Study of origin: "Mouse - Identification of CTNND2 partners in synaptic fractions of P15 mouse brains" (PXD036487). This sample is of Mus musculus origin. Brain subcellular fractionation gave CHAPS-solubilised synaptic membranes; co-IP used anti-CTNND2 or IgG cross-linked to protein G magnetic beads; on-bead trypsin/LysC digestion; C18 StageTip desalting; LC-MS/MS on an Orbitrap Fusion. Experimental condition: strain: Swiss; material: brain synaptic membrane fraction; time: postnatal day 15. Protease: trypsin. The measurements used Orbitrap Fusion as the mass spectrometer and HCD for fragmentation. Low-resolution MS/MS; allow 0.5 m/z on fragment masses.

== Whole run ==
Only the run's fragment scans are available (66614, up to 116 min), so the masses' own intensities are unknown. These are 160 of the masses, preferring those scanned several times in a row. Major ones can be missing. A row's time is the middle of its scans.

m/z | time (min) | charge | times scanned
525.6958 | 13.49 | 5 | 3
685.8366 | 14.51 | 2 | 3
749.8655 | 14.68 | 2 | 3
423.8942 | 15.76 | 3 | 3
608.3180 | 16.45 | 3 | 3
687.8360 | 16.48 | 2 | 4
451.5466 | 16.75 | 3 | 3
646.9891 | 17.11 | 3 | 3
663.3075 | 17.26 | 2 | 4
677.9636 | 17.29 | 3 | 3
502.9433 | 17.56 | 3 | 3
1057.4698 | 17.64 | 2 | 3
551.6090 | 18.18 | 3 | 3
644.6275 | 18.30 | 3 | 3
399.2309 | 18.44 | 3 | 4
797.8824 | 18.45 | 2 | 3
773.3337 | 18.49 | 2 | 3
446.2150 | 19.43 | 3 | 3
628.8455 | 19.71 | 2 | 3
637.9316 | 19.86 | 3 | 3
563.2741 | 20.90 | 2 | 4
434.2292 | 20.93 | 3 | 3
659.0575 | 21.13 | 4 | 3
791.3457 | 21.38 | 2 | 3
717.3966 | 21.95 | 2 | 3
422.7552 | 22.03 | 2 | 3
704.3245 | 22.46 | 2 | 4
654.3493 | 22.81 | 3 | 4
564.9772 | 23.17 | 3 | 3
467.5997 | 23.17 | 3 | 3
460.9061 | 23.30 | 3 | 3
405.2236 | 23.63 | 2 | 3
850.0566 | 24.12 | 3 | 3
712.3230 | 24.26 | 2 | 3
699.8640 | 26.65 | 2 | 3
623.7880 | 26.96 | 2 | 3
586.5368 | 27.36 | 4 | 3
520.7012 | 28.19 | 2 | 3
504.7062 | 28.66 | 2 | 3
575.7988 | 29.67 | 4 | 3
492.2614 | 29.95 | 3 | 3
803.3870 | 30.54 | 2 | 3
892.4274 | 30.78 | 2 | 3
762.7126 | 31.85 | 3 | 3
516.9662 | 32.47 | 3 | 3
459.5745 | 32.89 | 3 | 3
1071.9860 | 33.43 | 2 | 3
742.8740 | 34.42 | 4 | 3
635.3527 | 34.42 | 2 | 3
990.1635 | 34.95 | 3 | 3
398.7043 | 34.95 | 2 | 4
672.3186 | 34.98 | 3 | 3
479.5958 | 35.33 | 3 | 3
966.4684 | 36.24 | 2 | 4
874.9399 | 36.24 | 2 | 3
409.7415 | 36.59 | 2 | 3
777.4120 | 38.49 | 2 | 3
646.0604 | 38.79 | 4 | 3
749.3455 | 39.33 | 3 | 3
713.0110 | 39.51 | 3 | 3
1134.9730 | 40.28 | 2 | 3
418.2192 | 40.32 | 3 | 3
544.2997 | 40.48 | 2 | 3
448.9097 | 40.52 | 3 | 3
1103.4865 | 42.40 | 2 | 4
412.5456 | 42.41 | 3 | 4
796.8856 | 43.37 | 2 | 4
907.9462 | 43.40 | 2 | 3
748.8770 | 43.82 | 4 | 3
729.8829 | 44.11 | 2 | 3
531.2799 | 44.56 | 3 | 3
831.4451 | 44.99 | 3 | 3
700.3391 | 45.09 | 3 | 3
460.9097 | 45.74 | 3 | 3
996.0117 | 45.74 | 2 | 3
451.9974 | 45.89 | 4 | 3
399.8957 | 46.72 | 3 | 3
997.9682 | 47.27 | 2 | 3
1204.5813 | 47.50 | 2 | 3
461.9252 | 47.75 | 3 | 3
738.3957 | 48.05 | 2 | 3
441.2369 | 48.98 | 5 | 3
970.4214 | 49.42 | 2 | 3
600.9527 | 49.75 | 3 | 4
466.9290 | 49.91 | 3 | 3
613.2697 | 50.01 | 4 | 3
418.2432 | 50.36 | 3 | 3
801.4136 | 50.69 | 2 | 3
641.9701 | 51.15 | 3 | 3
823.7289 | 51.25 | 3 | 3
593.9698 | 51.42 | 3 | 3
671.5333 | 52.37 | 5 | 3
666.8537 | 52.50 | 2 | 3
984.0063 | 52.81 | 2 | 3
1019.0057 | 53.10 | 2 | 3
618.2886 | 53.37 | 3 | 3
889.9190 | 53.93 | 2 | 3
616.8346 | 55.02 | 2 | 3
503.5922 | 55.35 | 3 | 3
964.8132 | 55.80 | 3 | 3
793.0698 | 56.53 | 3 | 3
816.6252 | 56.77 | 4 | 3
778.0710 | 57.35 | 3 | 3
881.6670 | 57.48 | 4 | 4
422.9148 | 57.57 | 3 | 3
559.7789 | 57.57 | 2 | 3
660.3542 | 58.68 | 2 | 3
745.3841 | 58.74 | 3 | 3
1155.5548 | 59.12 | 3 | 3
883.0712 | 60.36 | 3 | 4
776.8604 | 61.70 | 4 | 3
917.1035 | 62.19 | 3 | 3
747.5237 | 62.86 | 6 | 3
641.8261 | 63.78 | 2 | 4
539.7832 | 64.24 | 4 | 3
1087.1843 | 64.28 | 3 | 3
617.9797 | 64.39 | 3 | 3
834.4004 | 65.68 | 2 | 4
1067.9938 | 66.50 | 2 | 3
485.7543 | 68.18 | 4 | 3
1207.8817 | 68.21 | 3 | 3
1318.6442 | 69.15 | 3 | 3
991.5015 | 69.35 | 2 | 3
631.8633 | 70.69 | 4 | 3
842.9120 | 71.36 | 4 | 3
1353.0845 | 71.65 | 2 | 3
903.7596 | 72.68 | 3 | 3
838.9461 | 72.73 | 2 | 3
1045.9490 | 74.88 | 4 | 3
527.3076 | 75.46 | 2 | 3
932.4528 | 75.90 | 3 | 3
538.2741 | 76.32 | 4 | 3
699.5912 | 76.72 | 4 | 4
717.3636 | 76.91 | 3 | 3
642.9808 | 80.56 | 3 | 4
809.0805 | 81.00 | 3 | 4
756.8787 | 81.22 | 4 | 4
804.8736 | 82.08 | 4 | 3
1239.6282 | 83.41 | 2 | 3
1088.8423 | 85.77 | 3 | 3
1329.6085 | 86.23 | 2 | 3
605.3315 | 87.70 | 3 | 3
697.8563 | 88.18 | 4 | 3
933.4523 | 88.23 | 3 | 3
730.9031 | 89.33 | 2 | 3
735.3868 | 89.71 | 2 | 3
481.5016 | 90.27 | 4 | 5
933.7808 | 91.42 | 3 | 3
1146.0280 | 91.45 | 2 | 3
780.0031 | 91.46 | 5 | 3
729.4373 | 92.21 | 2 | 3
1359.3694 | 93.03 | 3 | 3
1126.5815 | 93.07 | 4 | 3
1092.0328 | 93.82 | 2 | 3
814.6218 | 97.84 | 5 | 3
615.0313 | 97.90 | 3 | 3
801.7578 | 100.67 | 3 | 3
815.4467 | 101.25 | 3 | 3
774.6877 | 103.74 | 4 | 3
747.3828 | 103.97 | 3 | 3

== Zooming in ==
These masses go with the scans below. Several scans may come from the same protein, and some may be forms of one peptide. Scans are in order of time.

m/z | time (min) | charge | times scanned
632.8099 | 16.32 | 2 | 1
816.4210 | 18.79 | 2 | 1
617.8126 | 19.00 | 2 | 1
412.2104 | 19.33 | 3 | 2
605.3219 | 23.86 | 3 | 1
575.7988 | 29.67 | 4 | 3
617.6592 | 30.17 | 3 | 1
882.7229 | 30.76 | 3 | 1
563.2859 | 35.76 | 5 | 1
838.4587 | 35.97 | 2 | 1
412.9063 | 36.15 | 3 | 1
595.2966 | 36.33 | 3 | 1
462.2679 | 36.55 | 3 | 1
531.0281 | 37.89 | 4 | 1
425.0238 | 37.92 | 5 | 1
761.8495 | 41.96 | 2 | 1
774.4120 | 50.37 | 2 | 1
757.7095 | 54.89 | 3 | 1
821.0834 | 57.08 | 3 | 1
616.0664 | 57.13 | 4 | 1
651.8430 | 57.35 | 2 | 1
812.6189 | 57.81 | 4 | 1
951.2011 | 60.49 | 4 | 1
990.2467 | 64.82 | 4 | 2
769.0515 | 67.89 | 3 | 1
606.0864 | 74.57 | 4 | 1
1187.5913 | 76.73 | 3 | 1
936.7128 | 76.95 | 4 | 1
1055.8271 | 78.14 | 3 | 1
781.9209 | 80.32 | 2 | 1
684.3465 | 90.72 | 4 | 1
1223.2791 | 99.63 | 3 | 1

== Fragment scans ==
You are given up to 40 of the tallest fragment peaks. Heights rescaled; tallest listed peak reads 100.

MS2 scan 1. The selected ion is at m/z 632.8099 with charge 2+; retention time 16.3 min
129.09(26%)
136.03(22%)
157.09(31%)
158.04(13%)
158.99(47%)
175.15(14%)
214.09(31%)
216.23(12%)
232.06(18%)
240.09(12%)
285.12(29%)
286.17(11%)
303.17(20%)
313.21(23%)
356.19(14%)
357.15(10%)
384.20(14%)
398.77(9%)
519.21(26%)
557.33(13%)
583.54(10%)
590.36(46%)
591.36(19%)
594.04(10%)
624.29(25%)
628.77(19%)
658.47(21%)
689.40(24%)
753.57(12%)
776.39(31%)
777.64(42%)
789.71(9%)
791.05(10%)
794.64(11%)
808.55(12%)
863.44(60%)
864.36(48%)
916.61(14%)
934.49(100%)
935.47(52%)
Annotated peaks:
175.15	y1 +R
303.17	y2 +Q
519.21	y4 +SE
590.36	y5 +A
689.40	y6 +V
776.39	y7 +S
863.44	y8 +S
934.49	y9 +A
232.06	b3 +GSS
157.09	y1-H2O
285.12	y2-H2O
214.09	b3-H2O
313.21	b4-H2O
384.20	b5-H2O
591.36	y5 M+1
935.47	y9 M+1
Matches: {"GSSVASSVASEQR": "99%"}
Protein: MKIAA0297 protein (Tecpr2, Q6ZQE1)

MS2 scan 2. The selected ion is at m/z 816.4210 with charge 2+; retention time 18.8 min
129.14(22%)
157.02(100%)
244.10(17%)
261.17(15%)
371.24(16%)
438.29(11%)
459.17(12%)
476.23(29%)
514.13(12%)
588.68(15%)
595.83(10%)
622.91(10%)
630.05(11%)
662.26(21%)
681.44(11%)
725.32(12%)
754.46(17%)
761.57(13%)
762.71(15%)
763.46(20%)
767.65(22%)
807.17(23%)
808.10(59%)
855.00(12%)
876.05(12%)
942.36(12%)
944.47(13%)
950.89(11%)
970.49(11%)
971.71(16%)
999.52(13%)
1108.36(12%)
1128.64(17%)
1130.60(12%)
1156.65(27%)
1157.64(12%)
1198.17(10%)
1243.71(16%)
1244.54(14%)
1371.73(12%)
Annotated peaks:
261.17	y2 +NK
476.23	y4 +SQ
662.26	y6 +SV
754.46	b6
970.49	b8 +SE
1156.65	b10 +SV
1243.71	b11 +S
1371.73	b12 +Q
129.14	y1-H2O
244.10	y2-NH3
459.17	y4-NH3
1128.64	a10
371.24	a3 or y3-H2O
1157.64	b10 M+1
1244.54	b11 M+1
Matches: {"LRENQLSESVSQNK": "90%"}
Protein: RUN domain-containing protein 3B (Rundc3b, Q6PDC0)

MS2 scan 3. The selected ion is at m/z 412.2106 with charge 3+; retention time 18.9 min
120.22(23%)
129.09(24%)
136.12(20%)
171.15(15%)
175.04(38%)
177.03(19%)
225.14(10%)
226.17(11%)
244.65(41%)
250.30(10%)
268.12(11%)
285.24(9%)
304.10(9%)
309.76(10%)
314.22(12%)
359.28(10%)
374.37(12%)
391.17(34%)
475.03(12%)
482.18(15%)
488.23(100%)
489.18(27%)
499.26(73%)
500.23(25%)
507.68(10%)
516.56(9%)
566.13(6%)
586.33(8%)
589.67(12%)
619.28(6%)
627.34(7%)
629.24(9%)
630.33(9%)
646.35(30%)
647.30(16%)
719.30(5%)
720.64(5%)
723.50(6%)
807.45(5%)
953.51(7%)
Annotated peaks:
175.04	y1 +R
304.10	y2 +E
391.17	y3 +S
488.23	y4 +P
244.65	y4²⁺
285.24	b2 +QR
499.26	b4 +VD
250.30	b4²⁺
646.35	b5 +F
374.37	b6²⁺ +T
719.30	y6-NH3
268.12	b2-NH3
482.18	b4-NH3
120.22	Imm-F
489.18	y4 M+1
500.23	b4 M+1
647.30	b5 M+1
Matches: {"QRVDFTPSER": "99%"}
Protein: Vacuolar protein sorting-associated protein 18 homolog (Vps18, Q8R307)

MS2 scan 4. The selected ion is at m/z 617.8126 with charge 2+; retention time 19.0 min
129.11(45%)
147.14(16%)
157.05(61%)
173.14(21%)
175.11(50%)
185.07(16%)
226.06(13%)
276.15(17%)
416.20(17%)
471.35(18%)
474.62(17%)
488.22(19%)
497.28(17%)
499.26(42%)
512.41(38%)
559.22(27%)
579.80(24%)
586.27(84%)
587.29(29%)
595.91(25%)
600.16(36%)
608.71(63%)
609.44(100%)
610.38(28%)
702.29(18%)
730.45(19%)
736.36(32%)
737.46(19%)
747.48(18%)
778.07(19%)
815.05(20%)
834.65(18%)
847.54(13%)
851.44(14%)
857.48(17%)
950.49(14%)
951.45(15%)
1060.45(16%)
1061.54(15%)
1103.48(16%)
The same neutral mass as scan 3, in a different charge state and at about the same time. The peaks in common include scan 3's b4, y1 and y4.
Annotated peaks:
175.11	y1 +R
488.22	y4 +PSE
736.36	y6 +FT
851.44	y7 +D
950.49	y8 +V
499.26	b4
747.48	b6 +FT
1060.45	b9 +PSE
157.05	y1-H2O
608.71	precursor-H2O²⁺
737.46	y6 M+1
Matches: {"QRVDFTPSER": "99%"}
Protein: Vacuolar protein sorting-associated protein 18 homolog (Vps18, Q8R307)

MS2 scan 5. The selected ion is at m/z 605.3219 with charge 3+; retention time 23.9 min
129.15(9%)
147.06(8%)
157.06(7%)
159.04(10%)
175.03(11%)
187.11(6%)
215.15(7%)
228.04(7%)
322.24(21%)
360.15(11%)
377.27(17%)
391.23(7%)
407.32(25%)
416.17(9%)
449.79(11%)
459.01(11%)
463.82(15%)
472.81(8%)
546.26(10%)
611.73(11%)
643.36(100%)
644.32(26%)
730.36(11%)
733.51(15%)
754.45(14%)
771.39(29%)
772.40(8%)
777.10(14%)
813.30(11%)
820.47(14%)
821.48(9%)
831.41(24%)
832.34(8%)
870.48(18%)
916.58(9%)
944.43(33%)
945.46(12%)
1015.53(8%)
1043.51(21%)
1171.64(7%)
Annotated peaks:
175.03	y1 +R
360.15	y3 +AN
546.26	y5 +SV
643.36	y6 +P
322.24	y6²⁺
771.39	y7 +Q
870.48	y8 +V
730.36	b7
831.41	b8 +T
944.43	b9 +L
472.81	b9²⁺
1043.51	b10 +V
1171.64	b11 +Q
820.47	b16²⁺
157.06	y1-H2O
407.32	b8-H2O²⁺
463.82	b9-H2O²⁺
416.17	b4 or b8²⁺
754.45	b15-H2O²⁺ or y7-NH3
813.30	b8-H2O or y15²⁺
644.32	y6 M+1
772.40	y7 M+1
832.34	b8 M+1
945.46	b9 M+1
Matches: {"TSRAEGQTLVQPSVANR": "99%"}
Protein: Plakophilin-4 (Pkp4, Q68FH0)

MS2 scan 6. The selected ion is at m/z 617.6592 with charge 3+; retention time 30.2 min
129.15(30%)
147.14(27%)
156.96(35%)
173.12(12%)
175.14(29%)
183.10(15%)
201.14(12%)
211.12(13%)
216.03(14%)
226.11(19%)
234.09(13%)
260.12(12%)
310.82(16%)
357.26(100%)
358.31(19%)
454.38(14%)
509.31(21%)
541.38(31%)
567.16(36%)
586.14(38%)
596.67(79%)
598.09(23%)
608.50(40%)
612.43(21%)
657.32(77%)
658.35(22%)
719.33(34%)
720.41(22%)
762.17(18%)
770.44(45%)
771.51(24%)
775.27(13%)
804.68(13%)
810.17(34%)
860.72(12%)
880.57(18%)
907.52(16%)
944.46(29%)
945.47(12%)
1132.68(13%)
Annotated peaks:
175.14	y1 +R
657.32	y6
770.44	y7 +L
907.52	y8 +H
454.38	y8²⁺
1132.68	y10 +PQ
567.16	y10²⁺
804.68	y15²⁺
310.82	b6²⁺
719.33	b7 +V
944.46	b9 +PQ
541.38	b10²⁺ +H
598.09	b11²⁺ +L
509.31	y9-H2O²⁺
226.11	b2-H2O
129.15	a1
658.35	y6 M+1
771.51	y7 M+1
945.47	b9 M+1
Matches: {"RSGM[Oxidation]TAVPQHLGPSLQR": "99%"}
Protein: Plakophilin-4 (Pkp4, Q68FH0)

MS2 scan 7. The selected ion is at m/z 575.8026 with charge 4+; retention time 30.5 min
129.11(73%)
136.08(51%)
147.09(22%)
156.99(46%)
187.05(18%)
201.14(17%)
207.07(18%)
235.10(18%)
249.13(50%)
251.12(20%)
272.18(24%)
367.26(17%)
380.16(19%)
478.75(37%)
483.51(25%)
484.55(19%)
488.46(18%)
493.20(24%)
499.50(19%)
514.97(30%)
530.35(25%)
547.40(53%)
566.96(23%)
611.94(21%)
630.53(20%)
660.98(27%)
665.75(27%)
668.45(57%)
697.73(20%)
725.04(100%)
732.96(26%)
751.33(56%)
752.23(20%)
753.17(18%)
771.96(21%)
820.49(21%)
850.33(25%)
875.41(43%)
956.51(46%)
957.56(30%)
Annotated peaks:
147.09	y1 +K
956.51	y9
478.75	y9²⁺
547.40	y10²⁺ +H
611.94	y11²⁺ +E
668.45	y12²⁺ +I
725.04	y13²⁺ +I
875.41	y17²⁺
251.12	b2 +HI
493.20	b4 +LE
751.33	b8
850.33	b9 +V
129.11	y1-H2O
752.23	b8 M+1
957.56	y9 M+1
Matches: {"HILEGGSGVIIEHPGEESPGRK isolated at M+2": "99%"}
Protein: Protein FAM171B (Fam171b, Q14CH0)

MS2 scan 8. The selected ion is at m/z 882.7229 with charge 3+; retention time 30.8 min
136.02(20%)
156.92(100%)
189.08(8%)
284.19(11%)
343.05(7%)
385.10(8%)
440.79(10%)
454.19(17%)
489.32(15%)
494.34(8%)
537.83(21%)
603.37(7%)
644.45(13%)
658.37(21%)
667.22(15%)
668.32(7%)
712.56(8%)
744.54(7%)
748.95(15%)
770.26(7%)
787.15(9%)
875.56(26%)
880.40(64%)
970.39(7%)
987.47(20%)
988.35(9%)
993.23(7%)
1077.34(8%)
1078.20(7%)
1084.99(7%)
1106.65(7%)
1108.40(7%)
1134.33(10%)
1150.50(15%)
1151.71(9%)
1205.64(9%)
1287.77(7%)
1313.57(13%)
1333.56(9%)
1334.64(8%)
Annotated peaks:
284.19	y2 +HK
385.10	y3 +T
658.37	y6 +GDT
987.47	y9 +NSQ
494.34	y9²⁺
1150.50	y10 +Y
1313.57	y11 +Y
787.15	y13²⁺ +MQ
1134.33	y19²⁺
880.40	b7
440.79	b7²⁺
489.32	b8²⁺ +P
537.83	b9²⁺ +P
1205.64	b10 +M
603.37	b10²⁺
1333.56	b11 +Q
667.22	b11²⁺
748.95	b12²⁺ +Y
970.39	y9-NH3
189.08	a2
136.02	Imm-Y
988.35	y9 M+1
1334.64	b11 M+1
Matches: {"SEYDRTQPPMQYYNSQGDTTHK": "99%"}
Protein: Plakophilin-4 (Pkp4, Q68FH0)

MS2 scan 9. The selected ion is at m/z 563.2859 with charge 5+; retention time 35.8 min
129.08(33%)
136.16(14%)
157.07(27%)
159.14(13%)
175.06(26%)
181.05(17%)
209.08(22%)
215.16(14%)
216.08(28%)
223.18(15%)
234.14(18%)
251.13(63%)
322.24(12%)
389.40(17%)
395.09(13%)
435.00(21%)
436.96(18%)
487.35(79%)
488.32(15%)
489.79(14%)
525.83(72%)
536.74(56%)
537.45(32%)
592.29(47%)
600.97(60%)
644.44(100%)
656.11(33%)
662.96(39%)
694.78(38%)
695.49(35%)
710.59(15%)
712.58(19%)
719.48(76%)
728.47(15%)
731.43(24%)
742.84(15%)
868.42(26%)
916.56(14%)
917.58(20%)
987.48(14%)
Annotated peaks:
175.06	y1 +R
436.96	y7²⁺
487.35	y8²⁺ +T
536.74	y9²⁺ +V
600.97	y10²⁺ +Q
644.44	y11²⁺ +S
694.78	y12²⁺ +T
987.48	y17²⁺
216.08	b2 +SQ
710.59	b6
592.29	b10²⁺
157.07	y1-H2O
159.14	Imm-W
Matches: {"SQHQTKEEQSQITSQVTGQIGWRR": "99%"}
Protein: AP-2 complex subunit mu (Ap2m1, P84091)

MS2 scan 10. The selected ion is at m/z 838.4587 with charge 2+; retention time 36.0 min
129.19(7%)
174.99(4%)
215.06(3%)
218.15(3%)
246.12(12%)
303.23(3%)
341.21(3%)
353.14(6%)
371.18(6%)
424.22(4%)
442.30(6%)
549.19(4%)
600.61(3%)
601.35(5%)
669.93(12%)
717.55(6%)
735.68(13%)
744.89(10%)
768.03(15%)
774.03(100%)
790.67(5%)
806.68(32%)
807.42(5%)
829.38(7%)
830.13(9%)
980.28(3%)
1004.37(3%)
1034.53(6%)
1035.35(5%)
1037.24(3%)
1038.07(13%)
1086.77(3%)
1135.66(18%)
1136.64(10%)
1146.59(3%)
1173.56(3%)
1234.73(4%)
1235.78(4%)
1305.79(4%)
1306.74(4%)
Annotated peaks:
303.23	y2 +RK
1034.53	y9
1135.66	y10 +T
1234.73	y11 +V
1305.79	y12 +A
717.55	y13²⁺ +Q
774.03	y14²⁺ +I
371.18	b3 +EIQ
442.30	b4 +A
129.19	y1-H2O
353.14	b3-H2O
424.22	b4-H2O
215.06	a2
1136.64	y10 M+1
1306.74	y12 M+1
Matches: {"EIQAVTGNSQVFVRK": "99%"}
Protein: Retinol dehydrogenase 11 (Rdh11, Q9QYF1)

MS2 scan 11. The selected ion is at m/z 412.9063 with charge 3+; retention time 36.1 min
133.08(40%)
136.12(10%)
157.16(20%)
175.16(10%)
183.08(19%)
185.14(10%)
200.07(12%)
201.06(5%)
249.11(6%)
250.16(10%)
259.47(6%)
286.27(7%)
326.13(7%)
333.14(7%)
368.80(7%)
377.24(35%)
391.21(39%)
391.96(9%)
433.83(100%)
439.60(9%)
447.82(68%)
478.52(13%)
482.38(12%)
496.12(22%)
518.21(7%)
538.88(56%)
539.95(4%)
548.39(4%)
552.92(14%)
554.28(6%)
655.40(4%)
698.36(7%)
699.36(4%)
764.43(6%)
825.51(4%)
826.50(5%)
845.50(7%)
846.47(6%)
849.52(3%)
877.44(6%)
Annotated peaks:
133.08	y1 +N
391.21	b6²⁺
447.82	b7²⁺ +I
496.12	b8²⁺ +P
552.92	b9²⁺ +L
554.28	b4-NH3
764.43	b6-NH3
877.44	b7-NH3
Matches: {"REERPLIPLN": "99%"}
Protein: Protein FAM171B (Fam171b, Q14CH0)

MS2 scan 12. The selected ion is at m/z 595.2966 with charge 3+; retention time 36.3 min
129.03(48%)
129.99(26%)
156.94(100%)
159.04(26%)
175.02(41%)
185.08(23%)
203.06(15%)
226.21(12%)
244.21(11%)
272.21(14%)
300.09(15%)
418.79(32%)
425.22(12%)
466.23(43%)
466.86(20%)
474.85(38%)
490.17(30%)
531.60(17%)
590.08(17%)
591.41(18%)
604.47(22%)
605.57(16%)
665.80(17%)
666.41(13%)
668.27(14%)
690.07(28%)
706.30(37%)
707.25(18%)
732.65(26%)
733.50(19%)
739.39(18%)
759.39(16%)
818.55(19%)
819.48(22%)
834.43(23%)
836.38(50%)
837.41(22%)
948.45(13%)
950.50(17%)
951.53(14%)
Annotated peaks:
668.27	y5
739.39	y6 +A
836.38	y7 +P
418.79	y7²⁺
950.50	y8 +N
732.65	y13²⁺
490.17	b4
591.41	b5 +T
706.30	b6 +D
834.43	b7 +K
948.45	b8 +N
474.85	b8²⁺
819.48	b14²⁺
129.03	a1 or y1-H2O
159.04	Imm-W
707.25	b6 M+1
837.41	y7 M+1
Matches: {"RYGITDKNPAGDYWK": "99%"}
Protein: MKIAA0297 protein (Tecpr2, Q6ZQE1)

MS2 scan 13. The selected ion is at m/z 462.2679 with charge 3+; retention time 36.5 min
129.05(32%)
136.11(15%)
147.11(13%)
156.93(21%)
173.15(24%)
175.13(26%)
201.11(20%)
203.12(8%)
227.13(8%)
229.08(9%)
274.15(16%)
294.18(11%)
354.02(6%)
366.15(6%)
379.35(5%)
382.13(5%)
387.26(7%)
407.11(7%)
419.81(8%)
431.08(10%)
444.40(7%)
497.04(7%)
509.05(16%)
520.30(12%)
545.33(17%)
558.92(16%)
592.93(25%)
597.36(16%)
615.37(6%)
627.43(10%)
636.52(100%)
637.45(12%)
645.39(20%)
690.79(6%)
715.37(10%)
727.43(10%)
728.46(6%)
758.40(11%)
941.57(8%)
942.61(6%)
Annotated peaks:
175.13	y1 +R
274.15	y2 +V
387.26	y3 +I
545.33	y5 +AS
715.37	y7 +GI
941.57	y9 +PE
592.93	y11²⁺ +SR
636.52	y12²⁺ +S
201.11	b2 +IS
444.40	b4 +SR
727.43	b7 +PEG
627.43	y12-H2O²⁺
173.15	a2
Matches: {"ISSRPEGIASIVR": "99%"}
Protein: MKIAA0297 protein (Tecpr2, Q6ZQE1)

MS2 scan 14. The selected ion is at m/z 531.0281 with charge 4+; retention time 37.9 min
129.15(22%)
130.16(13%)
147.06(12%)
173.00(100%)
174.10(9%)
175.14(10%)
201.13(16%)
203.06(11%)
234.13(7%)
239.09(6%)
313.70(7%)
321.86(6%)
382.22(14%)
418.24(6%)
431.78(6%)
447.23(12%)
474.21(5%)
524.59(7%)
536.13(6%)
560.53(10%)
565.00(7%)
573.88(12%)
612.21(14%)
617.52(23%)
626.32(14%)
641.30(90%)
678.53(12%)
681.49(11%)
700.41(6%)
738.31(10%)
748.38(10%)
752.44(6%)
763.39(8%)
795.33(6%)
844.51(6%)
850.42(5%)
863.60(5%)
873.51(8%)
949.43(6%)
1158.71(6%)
Annotated peaks:
147.06	y1 +K
234.13	y2 +S
418.24	y4 +LA
626.32	y6 +HA
313.70	y6²⁺
763.39	y7 +H
382.22	y7²⁺
431.78	y8²⁺ +V
949.43	y9 +S
560.53	y11²⁺ +AV
617.52	y12²⁺ +N
681.49	y13²⁺ +K
738.31	y14²⁺ +L
795.33	y15²⁺ +D
573.88	y16³⁺ +E
612.21	y17³⁺ +D
641.30	y18³⁺ +S
201.13	b2 +SL
748.38	b14²⁺
129.15	y1-H2O
844.51	y8-H2O
173.00	a2
Matches: {"SLSDEDLKNAVSVHHALASK": "99%"}
Protein: PH and SEC7 domain-containing protein 3 (Psd3, Q2PFD7)

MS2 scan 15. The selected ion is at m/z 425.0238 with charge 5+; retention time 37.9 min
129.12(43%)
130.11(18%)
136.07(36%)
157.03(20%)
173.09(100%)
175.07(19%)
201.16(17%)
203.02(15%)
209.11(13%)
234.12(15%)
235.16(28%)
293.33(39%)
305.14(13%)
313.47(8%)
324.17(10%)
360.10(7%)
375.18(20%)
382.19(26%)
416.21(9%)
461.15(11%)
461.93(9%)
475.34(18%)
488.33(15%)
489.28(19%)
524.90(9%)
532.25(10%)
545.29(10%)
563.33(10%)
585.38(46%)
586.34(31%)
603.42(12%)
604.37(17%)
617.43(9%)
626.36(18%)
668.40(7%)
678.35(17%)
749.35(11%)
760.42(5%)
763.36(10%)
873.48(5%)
Same neutral mass as scan 14, at another charge and at about the same time. Recurring here: that scan's b2, y2, y6, y7, y7²⁺ and y12²⁺.
Annotated peaks:
234.12	y2 +SK
305.14	y3 +A
489.28	y5 +AL
626.36	y6 +H
763.36	y7 +H
382.19	y7²⁺
475.34	y9²⁺ +SV
524.90	y10²⁺ +V
617.43	y12²⁺ +NA
201.16	b2 +SL
532.25	b5 +SDE
760.42	b7 +DL
129.12	y1-H2O
173.09	a2
375.18	a4
Matches: {"SLSDEDLKNAVSVHHALASK": "99%"}
Protein: PH and SEC7 domain-containing protein 3 (Psd3, Q2PFD7)

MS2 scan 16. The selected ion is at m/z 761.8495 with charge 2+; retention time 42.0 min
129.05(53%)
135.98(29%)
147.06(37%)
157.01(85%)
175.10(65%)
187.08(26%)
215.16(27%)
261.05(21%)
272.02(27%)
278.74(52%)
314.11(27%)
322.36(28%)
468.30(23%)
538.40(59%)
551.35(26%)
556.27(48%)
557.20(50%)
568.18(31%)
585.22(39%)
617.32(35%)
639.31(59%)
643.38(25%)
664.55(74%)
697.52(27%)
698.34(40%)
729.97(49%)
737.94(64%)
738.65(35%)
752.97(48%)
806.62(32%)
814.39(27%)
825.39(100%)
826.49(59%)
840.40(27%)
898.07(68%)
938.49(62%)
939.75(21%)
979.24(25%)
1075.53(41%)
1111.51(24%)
Annotated peaks:
568.18	y4
639.31	y5 +A
825.39	y6 +W
938.49	y7 +L
1075.53	y8 +H
538.40	y8²⁺
617.32	y10²⁺ +TG
585.22	b6
698.34	b7 +L
157.01	y1-H2O
272.02	b3-H2O
175.10	y1 or a2
752.97	precursor-H2O²⁺
135.98	Imm-Y
826.49	y6 M+1
Matches: {"DSSTGHLWAYTER": "99%"}
Protein: Vacuolar protein sorting-associated protein 18 homolog (Vps18, Q8R307)

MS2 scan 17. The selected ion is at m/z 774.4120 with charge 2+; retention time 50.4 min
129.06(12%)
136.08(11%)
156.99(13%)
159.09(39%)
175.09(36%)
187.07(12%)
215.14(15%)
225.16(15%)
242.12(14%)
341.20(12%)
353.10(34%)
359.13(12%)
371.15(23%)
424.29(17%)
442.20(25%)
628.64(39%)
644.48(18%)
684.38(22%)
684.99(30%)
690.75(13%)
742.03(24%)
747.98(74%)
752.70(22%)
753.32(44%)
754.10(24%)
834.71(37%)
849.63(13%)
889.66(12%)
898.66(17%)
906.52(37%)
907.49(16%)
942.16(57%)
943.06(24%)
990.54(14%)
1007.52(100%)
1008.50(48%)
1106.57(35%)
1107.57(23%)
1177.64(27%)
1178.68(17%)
Compared with scan 10, this peptide measures about 128.09 Da lighter. Recurring here: that scan's b3 and b4. Moved by the same mass: scan 10's y2 to 175.09 (y1 here), y9 to 906.52 (y8 here), y10 to 1007.52 (y9 here), y11 to 1106.57 (y10 here), y12 to 1177.64 (y11 here).
Annotated peaks:
175.09	y1 +R
849.63	y7
906.52	y8 +G
1007.52	y9 +T
1106.57	y10 +V
1177.64	y11 +A
371.15	b3 +EIQ
442.20	b4 +A
156.99	y1-H2O
990.54	y9-NH3
644.48	y12-H2O²⁺
225.16	b2-H2O
353.10	b3-H2O
424.29	b4-H2O
215.14	a2
907.49	y8 M+1
1008.50	y9 M+1
1107.57	y10 M+1
1178.68	y11 M+1
Matches: {"EIQAVTGNSQVFVR": "90%"}
Protein: Retinol dehydrogenase 11 (Rdh11, Q9QYF1)

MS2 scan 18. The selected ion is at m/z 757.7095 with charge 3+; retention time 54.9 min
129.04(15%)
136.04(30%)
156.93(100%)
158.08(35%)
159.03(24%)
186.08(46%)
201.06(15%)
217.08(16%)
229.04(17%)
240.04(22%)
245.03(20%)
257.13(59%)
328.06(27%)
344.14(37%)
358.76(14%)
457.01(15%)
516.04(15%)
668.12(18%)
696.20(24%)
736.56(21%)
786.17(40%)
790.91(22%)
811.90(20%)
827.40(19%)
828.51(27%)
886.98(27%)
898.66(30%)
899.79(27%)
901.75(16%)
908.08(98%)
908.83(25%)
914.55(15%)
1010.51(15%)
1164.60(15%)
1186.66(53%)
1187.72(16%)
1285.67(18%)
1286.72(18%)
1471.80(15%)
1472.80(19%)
Annotated peaks:
827.40	y8
914.55	y9 +S
1186.66	y12 +NSA
1285.67	y13 +V
1471.80	y14 +W
736.56	y14²⁺
786.17	y15²⁺ +V
908.08	y17²⁺ +PF
696.20	y20³⁺ +AAE
186.08	b2 +NA
257.13	b3 +A
328.06	b4 +A
201.06	y2-NH3
240.04	b3-NH3
129.04	y1-H2O or b3²⁺
229.04	a3 or b5²⁺
1187.72	y12 M+1
1286.72	y13 M+1
Matches: {"NAAAEPFVWVNSASAHSQSVAK": "99%"}
Protein: PH and SEC7 domain-containing protein 3 (Psd3, Q2PFD7)

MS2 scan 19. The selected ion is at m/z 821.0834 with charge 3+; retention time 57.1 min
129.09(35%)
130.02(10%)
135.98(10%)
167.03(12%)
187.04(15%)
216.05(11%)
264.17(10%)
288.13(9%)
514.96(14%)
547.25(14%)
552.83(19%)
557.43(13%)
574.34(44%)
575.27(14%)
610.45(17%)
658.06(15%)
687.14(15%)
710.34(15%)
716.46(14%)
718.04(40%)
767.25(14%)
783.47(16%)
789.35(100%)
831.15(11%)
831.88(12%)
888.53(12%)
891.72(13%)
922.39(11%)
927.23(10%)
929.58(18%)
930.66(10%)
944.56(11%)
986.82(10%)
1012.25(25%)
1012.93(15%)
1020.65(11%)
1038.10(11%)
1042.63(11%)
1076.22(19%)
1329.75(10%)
Annotated peaks:
574.34	y5
929.58	y8 +ELL
1042.63	y9 +I
1329.75	y12 +SAE
288.13	b2 +RM
547.25	b5 +AGM
610.45	b11²⁺
710.34	b13²⁺ +AE
767.25	b14²⁺ +I
831.88	b15²⁺ +E
944.56	b17²⁺ +LL
783.47	y7-NH3
129.09	a1 or y1-H2O
575.27	y5 M+1
930.66	y8 M+1
Matches: {"RMAGMKESQISAEIELLPTNDK": "90%"}
Protein: AP-2 complex subunit mu (Ap2m1, P84091)

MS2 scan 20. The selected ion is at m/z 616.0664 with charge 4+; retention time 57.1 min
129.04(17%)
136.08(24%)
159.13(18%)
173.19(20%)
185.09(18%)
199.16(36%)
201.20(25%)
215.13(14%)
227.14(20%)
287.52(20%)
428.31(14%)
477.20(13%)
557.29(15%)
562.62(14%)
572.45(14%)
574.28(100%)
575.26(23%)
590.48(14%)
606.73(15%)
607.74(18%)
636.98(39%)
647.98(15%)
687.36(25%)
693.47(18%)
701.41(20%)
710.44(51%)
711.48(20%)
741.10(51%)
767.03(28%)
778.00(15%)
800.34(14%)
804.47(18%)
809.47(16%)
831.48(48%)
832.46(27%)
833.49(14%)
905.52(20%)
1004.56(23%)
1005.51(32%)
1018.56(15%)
The same neutral mass as scan 19, in a different charge state and at about the same time. Recurring here: that scan's b13²⁺, b14²⁺, b15²⁺ and y5.
Annotated peaks:
477.20	y4
574.28	y5 +P
687.36	y6 +L
800.34	y7 +L
804.47	b7
710.44	b13²⁺
767.03	b14²⁺ +I
831.48	b15²⁺ +E
557.29	y5-NH3
636.98	b12-H2O²⁺
701.41	b13-H2O²⁺
129.04	a1 or y1-H2O
575.26	y5 M+1
Matches: {"RMAGMKESQISAEIELLPTNDK": "90%"}
Protein: AP-2 complex subunit mu (Ap2m1, P84091)

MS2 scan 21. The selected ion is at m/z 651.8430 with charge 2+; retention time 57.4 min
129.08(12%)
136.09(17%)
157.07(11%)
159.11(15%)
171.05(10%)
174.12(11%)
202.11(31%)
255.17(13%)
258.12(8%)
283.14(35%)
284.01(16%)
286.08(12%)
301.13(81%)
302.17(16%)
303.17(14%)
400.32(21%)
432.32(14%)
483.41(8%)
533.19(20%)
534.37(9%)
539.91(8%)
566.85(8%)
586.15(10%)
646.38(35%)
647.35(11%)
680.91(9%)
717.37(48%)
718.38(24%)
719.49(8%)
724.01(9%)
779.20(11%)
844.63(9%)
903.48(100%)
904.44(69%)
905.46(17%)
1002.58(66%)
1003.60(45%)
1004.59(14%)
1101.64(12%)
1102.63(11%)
Annotated peaks:
303.17	y2 +QR
432.32	y3 +E
533.19	y4 +T
646.38	y5 +L
717.37	y6 +A
903.48	y7 +W
1002.58	y8 +V
1101.64	y9 +V
202.11	b2 +NS
301.13	b3 +V
400.32	b4 +V
157.07	y1-H2O
286.08	y2-NH3
283.14	b3-H2O
174.12	a2
159.11	Imm-W
534.37	y4 M+1
647.35	y5 M+1
718.38	y6 M+1
904.44	y7 M+1
1003.60	y8 M+1
Matches: {"NSVVWALTEQR": "99%"}
Protein: MKIAA0297 protein (Tecpr2, Q6ZQE1)

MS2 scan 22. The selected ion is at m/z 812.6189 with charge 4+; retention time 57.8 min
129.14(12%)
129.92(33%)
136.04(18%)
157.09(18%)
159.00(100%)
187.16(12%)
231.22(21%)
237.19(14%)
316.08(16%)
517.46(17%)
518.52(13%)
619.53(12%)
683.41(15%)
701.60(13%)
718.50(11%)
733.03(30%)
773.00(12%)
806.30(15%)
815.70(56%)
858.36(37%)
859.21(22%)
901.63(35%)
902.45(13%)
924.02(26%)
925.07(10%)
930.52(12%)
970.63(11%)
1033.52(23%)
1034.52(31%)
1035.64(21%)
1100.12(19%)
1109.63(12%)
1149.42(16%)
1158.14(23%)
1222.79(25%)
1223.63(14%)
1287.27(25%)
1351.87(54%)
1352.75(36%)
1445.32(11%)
Annotated peaks:
231.22	y2 +VI
237.19	b4²⁺
619.53	b11²⁺
683.41	b12²⁺ +Q
733.03	b13²⁺ +V
924.02	b17²⁺
1158.14	b21²⁺
1222.79	b22²⁺ +E
815.70	b22³⁺
1287.27	b23²⁺ +E
858.36	b23³⁺
1351.87	b24²⁺ +E
901.63	b24³⁺
1149.42	b21-H2O²⁺ or b21-NH3²⁺
159.00	Imm-W
Matches: {"TFSHSHNPQNSQVASSHPEELEEEWEVI": "90%"}
Protein: MKIAA0297 protein (Tecpr2, Q6ZQE1)

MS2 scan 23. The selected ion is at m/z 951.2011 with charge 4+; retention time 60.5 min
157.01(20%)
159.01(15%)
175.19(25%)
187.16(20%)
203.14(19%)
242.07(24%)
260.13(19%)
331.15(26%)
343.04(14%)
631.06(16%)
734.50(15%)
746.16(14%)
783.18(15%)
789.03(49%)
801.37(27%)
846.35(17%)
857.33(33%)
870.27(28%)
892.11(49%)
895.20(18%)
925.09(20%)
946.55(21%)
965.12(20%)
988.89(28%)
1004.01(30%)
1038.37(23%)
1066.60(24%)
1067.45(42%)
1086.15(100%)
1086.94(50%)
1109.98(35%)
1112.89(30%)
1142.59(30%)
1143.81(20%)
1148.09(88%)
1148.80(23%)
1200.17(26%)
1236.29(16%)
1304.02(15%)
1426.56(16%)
Annotated peaks:
175.19	y1 +R
631.06	y12²⁺
1304.02	y24²⁺
1426.56	y27²⁺ +GST
1086.15	y31³⁺
1109.98	y32³⁺ +A
1148.09	y33³⁺ +D
1200.17	y35³⁺ +GV
203.14	b2 +TT
260.13	b3 +G
157.01	y1-H2O
242.07	b3-H2O
331.15	a4
946.55	precursor-H2O⁴⁺
Matches: {"TTGVDAGSEMGSTDILEKETTESLSNGTNSNVEAAKR isolated at M+2": "85%"}
Protein: PH and SEC7 domain-containing protein 3 (Psd3, Q2PFD7)

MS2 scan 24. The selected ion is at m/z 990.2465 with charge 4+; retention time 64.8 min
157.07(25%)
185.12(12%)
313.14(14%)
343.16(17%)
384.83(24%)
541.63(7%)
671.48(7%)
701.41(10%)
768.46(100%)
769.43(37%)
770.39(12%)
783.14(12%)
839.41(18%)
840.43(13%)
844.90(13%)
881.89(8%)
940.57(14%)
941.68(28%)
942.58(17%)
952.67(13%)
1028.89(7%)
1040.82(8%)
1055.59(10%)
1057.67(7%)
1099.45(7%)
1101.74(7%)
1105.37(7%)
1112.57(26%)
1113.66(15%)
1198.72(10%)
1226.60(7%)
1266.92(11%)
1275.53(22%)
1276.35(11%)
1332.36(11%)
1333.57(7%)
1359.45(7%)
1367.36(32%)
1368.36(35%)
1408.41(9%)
Annotated peaks: no assignments
Matches: no reliable match

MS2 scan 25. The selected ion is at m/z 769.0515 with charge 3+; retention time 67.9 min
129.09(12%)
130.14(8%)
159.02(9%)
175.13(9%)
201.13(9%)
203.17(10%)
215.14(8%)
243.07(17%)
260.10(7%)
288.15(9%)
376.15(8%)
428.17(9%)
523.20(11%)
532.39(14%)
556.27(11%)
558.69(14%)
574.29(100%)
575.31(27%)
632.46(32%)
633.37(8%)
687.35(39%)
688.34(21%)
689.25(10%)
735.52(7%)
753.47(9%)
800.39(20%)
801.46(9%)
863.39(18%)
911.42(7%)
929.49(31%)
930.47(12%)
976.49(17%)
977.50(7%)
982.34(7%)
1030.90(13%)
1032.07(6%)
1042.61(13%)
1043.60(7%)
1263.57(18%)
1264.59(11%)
Compared with scan 19, this peptide measures about 156.10 Da lighter. Recurring here: that scan's y5, y8 and y9. Moved by the same mass, divided by the ion's charge: that scan's b11²⁺ to 532.39 (b10²⁺ here), b13²⁺ to 632.46 (b12²⁺ here), b15²⁺ to 753.47 (b14²⁺ here).
Annotated peaks:
376.15	y3 +NDK
574.29	y5 +PT
687.35	y6 +L
800.39	y7 +L
929.49	y8 +E
1042.61	y9 +I
203.17	b2 +MA
260.10	b3 +G
735.52	b7
863.39	b8 +Q
976.49	b9 +I
532.39	b10²⁺ +S
1263.57	b12 +AE
632.46	b12²⁺
753.47	b14²⁺ +IE
129.09	y1-H2O
556.27	y5-H2O
911.42	y8-H2O
243.07	b3-NH3
523.20	b10-H2O²⁺
558.69	b11-H2O²⁺
175.13	a2
575.31	y5 M+1
688.34	y6 M+1
801.46	y7 M+1
930.47	y8 M+1
977.50	b9 M+1
1043.60	y9 M+1
1264.59	b12 M+1
Matches: {"MAGMKESQISAEIELLPTNDK": "99%"}
Protein: AP-2 complex subunit mu (Ap2m1, P84091)

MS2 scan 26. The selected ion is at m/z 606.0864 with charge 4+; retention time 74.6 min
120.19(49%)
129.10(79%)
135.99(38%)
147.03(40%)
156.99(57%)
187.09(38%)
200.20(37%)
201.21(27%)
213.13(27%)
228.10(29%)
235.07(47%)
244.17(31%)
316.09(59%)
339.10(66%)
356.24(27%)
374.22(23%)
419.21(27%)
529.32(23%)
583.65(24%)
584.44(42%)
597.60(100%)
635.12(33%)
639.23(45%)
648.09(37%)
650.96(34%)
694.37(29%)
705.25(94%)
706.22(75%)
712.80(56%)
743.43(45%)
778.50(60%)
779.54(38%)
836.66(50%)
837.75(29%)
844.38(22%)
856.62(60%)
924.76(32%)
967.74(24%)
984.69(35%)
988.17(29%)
Annotated peaks:
147.03	y1 +K
374.22	y3 +KV
584.44	y5 +PI
924.76	y8 +IVK
583.65	y10²⁺ +EL
648.09	y11²⁺ +Q
705.25	y12²⁺ +D
836.66	y14²⁺ +DF
988.17	y17²⁺ +SSE
235.07	b2 +FS
967.74	b17²⁺
129.10	y1-H2O
228.10	y2-H2O
356.24	y3-H2O
694.37	y6-H2O
419.21	a4
120.19	Imm-F
Matches: {"FSVISSEDFDQELIVKPIKVK": "99%"}
Protein: MKIAA0297 protein (Tecpr2, Q6ZQE1)

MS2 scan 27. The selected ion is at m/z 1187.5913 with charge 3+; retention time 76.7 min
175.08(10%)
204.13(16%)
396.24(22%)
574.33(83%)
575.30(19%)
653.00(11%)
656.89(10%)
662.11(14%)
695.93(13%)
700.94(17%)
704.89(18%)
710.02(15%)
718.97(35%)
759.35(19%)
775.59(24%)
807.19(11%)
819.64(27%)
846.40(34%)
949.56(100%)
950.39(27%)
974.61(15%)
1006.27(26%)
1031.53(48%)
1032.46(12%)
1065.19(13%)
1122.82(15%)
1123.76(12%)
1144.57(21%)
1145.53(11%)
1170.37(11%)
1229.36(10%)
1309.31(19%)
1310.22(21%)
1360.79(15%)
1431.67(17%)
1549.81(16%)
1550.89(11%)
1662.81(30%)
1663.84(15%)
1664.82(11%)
Annotated peaks:
175.08	y1 +R
574.33	y5
759.35	y7 +GQ
846.40	y8 +S
974.61	y9 +Q
1031.53	y10 +G
1144.57	y11 +L
1360.79	y13 +SE
1431.67	y14 +A
949.56	y19²⁺
1006.27	y20²⁺ +L
819.64	b8
718.97	b15²⁺
1549.81	b16 +L
775.59	b16²⁺
1662.81	b17 +L
1065.19	b22²⁺
575.30	y5 M+1
1032.46	y10 M+1
1145.53	y11 M+1
1550.89	b16 M+1
1663.84	b17 M+1
Matches: {"SRSSSLNSTDSGSGLLLPGLQAASELGQSGQPSSQR isolated at M+1": "90%"}
Protein: MKIAA0297 protein (Tecpr2, Q6ZQE1)

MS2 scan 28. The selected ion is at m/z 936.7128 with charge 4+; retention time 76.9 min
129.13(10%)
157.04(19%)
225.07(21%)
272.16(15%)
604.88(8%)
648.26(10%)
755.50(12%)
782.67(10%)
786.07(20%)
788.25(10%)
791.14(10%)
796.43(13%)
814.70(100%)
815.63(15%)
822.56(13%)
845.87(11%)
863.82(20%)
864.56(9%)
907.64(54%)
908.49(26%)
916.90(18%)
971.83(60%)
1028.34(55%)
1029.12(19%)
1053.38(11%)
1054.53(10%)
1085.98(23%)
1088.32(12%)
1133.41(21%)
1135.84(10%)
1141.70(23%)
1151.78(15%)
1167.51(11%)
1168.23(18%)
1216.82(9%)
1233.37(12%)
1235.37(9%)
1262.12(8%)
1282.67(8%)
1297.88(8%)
Annotated peaks:
272.16	y2 +PR
604.88	y11²⁺
786.07	y15²⁺
814.70	y16²⁺ +G
863.82	y17²⁺ +V
907.64	y18²⁺ +S
971.83	y19²⁺ +Q
1028.34	y20²⁺ +I
1133.41	y22²⁺ +PI
1216.82	y23²⁺ +S[Phospho]
225.07	b2 +SH
1053.38	b10
157.04	y1-H2O
1233.37	y24-H3PO4²⁺
796.43	b15-H3PO4²⁺
916.90	b17-H3PO4²⁺
822.56	y7-H2O or y24-H3PO4³⁺
Matches: {"SHPSLSTTNQQMS[Phospho]PIIQSVGSTSSSPALLGIREPR": "85%"}
Protein: Plakophilin-4 (Pkp4, Q68FH0)

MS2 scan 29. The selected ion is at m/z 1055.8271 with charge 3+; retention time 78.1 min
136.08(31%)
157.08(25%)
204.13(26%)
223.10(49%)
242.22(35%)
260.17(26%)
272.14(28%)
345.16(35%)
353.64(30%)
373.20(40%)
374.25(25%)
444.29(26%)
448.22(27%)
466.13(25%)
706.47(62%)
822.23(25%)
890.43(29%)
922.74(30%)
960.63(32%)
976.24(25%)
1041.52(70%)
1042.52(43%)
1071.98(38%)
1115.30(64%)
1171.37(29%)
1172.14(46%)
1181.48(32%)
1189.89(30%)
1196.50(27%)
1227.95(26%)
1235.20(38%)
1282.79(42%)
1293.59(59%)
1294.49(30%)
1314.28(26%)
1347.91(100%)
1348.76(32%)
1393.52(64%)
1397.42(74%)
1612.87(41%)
Annotated peaks:
204.13	y2 +GK
1041.52	y10
1071.98	y21²⁺
1115.30	y22²⁺ +S
1171.37	y23²⁺ +L
1293.59	y25²⁺ +DQ
1393.52	y27²⁺ +SL
466.13	b4
448.22	b4-H2O
223.10	a2
822.23	b7 or y16²⁺
136.08	Imm-Y
1042.52	y10 M+1
Matches: {"SYQSLDQLSAEVSLSQASLDPSHSQEGDGK isolated at M+2": "50%", "SYQSLDQLSAEVSLSQ[Deamidated]ASLDPSHSQEGDGK isolated at M+1": "20%", "SYQSLDQLSAEVSLSQASLDPSHSQ[Deamidated]EGDGK isolated at M+1": "15%"}
The 1 Da shift has two readings: isotope or deamidation.
Protein: RUN domain-containing protein 3B (Rundc3b, Q6PDC0)

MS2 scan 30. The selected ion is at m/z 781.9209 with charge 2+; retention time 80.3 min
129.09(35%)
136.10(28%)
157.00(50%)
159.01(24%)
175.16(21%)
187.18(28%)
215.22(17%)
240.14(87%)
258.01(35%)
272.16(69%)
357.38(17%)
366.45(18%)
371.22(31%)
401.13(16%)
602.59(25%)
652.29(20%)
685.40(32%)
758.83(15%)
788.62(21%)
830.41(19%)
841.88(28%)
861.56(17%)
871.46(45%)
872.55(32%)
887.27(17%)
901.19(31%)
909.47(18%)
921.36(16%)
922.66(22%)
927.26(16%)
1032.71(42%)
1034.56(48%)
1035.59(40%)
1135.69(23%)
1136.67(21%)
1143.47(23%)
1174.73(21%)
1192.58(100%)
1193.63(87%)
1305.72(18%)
Annotated peaks:
175.16	y1 +R
272.16	y2 +P
685.40	y6
871.46	y7 +W
1034.56	y8 +Y
1135.69	y9 +T
1192.58	y10 +G
1305.72	y11 +I
258.01	b3 +GSL
157.00	y1-H2O
240.14	b3-H2O
371.22	y3 or b4
136.10	Imm-Y
159.01	Imm-W
872.55	y7 M+1
1193.63	y10 M+1
Matches: {"GSLIGTYWNTVVPR": "99%"}
Protein: MKIAA0297 protein (Tecpr2, Q6ZQE1)

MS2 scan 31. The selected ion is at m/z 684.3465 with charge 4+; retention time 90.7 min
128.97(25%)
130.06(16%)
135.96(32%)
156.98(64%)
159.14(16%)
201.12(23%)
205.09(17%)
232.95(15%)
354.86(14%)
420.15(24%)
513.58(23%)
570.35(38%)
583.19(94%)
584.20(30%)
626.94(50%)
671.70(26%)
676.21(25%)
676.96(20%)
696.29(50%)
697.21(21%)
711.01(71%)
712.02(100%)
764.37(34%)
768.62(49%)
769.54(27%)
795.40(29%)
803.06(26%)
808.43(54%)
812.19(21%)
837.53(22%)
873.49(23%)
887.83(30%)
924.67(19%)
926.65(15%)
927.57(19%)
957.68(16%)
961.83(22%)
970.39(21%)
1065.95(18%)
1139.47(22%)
Annotated peaks:
420.15	y3 +MNR
583.19	y4 +Y
696.29	y5 +L
795.40	y6 +V
1139.47	b10
570.35	b10²⁺
626.94	b11²⁺ +L
676.21	b12²⁺ +V
712.02	b13²⁺ +A
768.62	b14²⁺ +L
812.19	b15²⁺ +S
970.39	b18²⁺ +STE
156.98	y1-H2O
803.06	b15-H2O²⁺
513.58	b9²⁺ or y8²⁺
135.96	Imm-Y
584.20	y4 M+1
697.21	y5 M+1
Matches: {"MFLDHTGSHLLVALSSTEVLYMNR": "99%"}
Protein: Vacuolar protein sorting-associated protein 18 homolog (Vps18, Q8R307)

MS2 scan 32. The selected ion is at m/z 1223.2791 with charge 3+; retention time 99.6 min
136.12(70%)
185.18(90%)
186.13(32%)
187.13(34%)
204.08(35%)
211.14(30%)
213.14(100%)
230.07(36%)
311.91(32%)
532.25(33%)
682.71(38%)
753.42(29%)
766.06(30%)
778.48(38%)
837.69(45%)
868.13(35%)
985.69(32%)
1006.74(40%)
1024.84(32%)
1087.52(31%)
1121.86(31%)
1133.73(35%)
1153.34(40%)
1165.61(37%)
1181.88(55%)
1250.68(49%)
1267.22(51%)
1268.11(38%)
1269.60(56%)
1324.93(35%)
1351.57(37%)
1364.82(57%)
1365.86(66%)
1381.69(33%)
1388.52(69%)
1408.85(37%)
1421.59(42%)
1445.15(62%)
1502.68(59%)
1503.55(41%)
Annotated peaks:
753.42	y6
1364.82	y12
1181.88	y21²⁺
1388.52	y25²⁺
1445.15	y26²⁺ +L
1502.68	y27²⁺ +D
213.14	b2 +IV
778.48	b7
1006.74	b9 +LD
1087.52	b20²⁺
185.18	a2
136.12	Imm-Y
Matches: {"IVYSSLDLDQGLCSSHLVLEEPSSIVQLDYSQK isolated at M+2": "45%", "IVYSSLDLDQ[Deamidated]GLCSSHLVLEEPSSIVQLDYSQK isolated at M+1": "35%", "IVYSSLDLDQGLCSSHLVLEEPSSIVQ[Deamidated]LDYSQK isolated at M+1": "10%"}
The 1 Da shift has two readings: isotope or deamidation.
Protein: MKIAA0297 protein (Tecpr2, Q6ZQE1)

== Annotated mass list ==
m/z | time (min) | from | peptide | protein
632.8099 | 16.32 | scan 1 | GSSVASSVASEQR | Tecpr2
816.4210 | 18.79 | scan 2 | LRENQLSESVSQNK | Rundc3b
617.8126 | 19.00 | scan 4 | QRVDFTPSER | Vps18
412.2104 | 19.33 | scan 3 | QRVDFTPSER | Vps18
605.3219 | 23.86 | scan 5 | TSRAEGQTLVQPSVANR | Pkp4
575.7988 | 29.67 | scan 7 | HILEGGSGVIIEHPGEESPGRK isolated at M+2 | Fam171b
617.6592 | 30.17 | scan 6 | RSGM[Oxidation]TAVPQHLGPSLQR | Pkp4
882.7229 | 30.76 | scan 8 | SEYDRTQPPMQYYNSQGDTTHK | Pkp4
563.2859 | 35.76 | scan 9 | SQHQTKEEQSQITSQVTGQIGWRR | Ap2m1
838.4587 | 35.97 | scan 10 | EIQAVTGNSQVFVRK | Rdh11
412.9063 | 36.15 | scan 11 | REERPLIPLN | Fam171b
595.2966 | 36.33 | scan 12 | RYGITDKNPAGDYWK | Tecpr2
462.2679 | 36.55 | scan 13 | ISSRPEGIASIVR | Tecpr2
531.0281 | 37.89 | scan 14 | SLSDEDLKNAVSVHHALASK | Psd3
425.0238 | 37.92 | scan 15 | SLSDEDLKNAVSVHHALASK | Psd3
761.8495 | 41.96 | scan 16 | DSSTGHLWAYTER | Vps18
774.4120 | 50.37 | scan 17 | EIQAVTGNSQVFVR | Rdh11
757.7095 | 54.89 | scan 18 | NAAAEPFVWVNSASAHSQSVAK | Psd3
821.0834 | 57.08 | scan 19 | RMAGMKESQISAEIELLPTNDK | Ap2m1
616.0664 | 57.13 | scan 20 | RMAGMKESQISAEIELLPTNDK | Ap2m1
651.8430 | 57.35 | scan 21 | NSVVWALTEQR | Tecpr2
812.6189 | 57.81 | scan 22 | TFSHSHNPQNSQVASSHPEELEEEWEVI | Tecpr2
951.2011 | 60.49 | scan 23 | TTGVDAGSEMGSTDILEKETTESLSNGTNSNVEAAKR isolated at M+2 | Psd3
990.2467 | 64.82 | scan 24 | not assigned | -
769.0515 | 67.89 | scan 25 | MAGMKESQISAEIELLPTNDK | Ap2m1
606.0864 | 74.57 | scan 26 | FSVISSEDFDQELIVKPIKVK | Tecpr2
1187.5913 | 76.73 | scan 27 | SRSSSLNSTDSGSGLLLPGLQAASELGQSGQPSSQR isolated at M+1 | Tecpr2
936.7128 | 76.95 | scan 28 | SHPSLSTTNQQMS[Phospho]PIIQSVGSTSSSPALLGIREPR | Pkp4
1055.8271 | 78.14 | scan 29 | SYQSLDQLSAEVSLSQASLDPSHSQEGDGK isolated at M+2 (uncertain) | Rundc3b
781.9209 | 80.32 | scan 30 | GSLIGTYWNTVVPR | Tecpr2
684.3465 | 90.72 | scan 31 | MFLDHTGSHLLVALSSTEVLYMNR | Vps18
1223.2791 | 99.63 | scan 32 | IVYSSLDLDQGLCSSHLVLEEPSSIVQLDYSQK isolated at M+2 (uncertain) | Tecpr2

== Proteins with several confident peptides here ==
- Scans 1, 12, 13, 21, 22, 26, 27, 30 and 32: 9 peptides of MKIAA0297 protein (Tecpr2, Q6ZQE1). These scans cover residues 159-191, 359-371, 403-472, 965-975, 1123-1136, 1357-1371 and 1404-1431 of its 1431 residues.
- Scans 2 and 29: 2 peptides of RUN domain-containing protein 3B (Rundc3b, Q6PDC0). These scans cover residues 276-289 and 322-351 of its 408 residues.
- Scans 3, 4, 16 and 31: 3 peptides of Vacuolar protein sorting-associated protein 18 homolog (Vps18, Q8R307). These scans cover residues 47-56, 103-126 and 372-384 of its 973 residues.
- Scans 5, 6, 8 and 28: 4 peptides of Plakophilin-4 (Pkp4, Q68FH0). These scans cover residues 190-206, 339-355 and 1024-1080 of its 1190 residues.
- Scans 7 and 11: 2 peptides of Protein FAM171B (Fam171b, Q14CH0). These scans cover residues 760-781 and 816-825 of its 825 residues.
- Scans 9, 19, 20 and 25: 3 peptides of AP-2 complex subunit mu (Ap2m1, P84091). These scans cover residues 140-163 and 357-378 of its 435 residues.
- Scans 10 and 17: 2 peptides of Retinol dehydrogenase 11 (Rdh11, Q9QYF1). These scans cover residues 81-95 of its 316 residues.
- Scans 14, 15, 18 and 23: 3 peptides of PH and SEC7 domain-containing protein 3 (Psd3, Q2PFD7). These scans cover residues 5-26, 540-576 and 825-844 of its 1037 residues.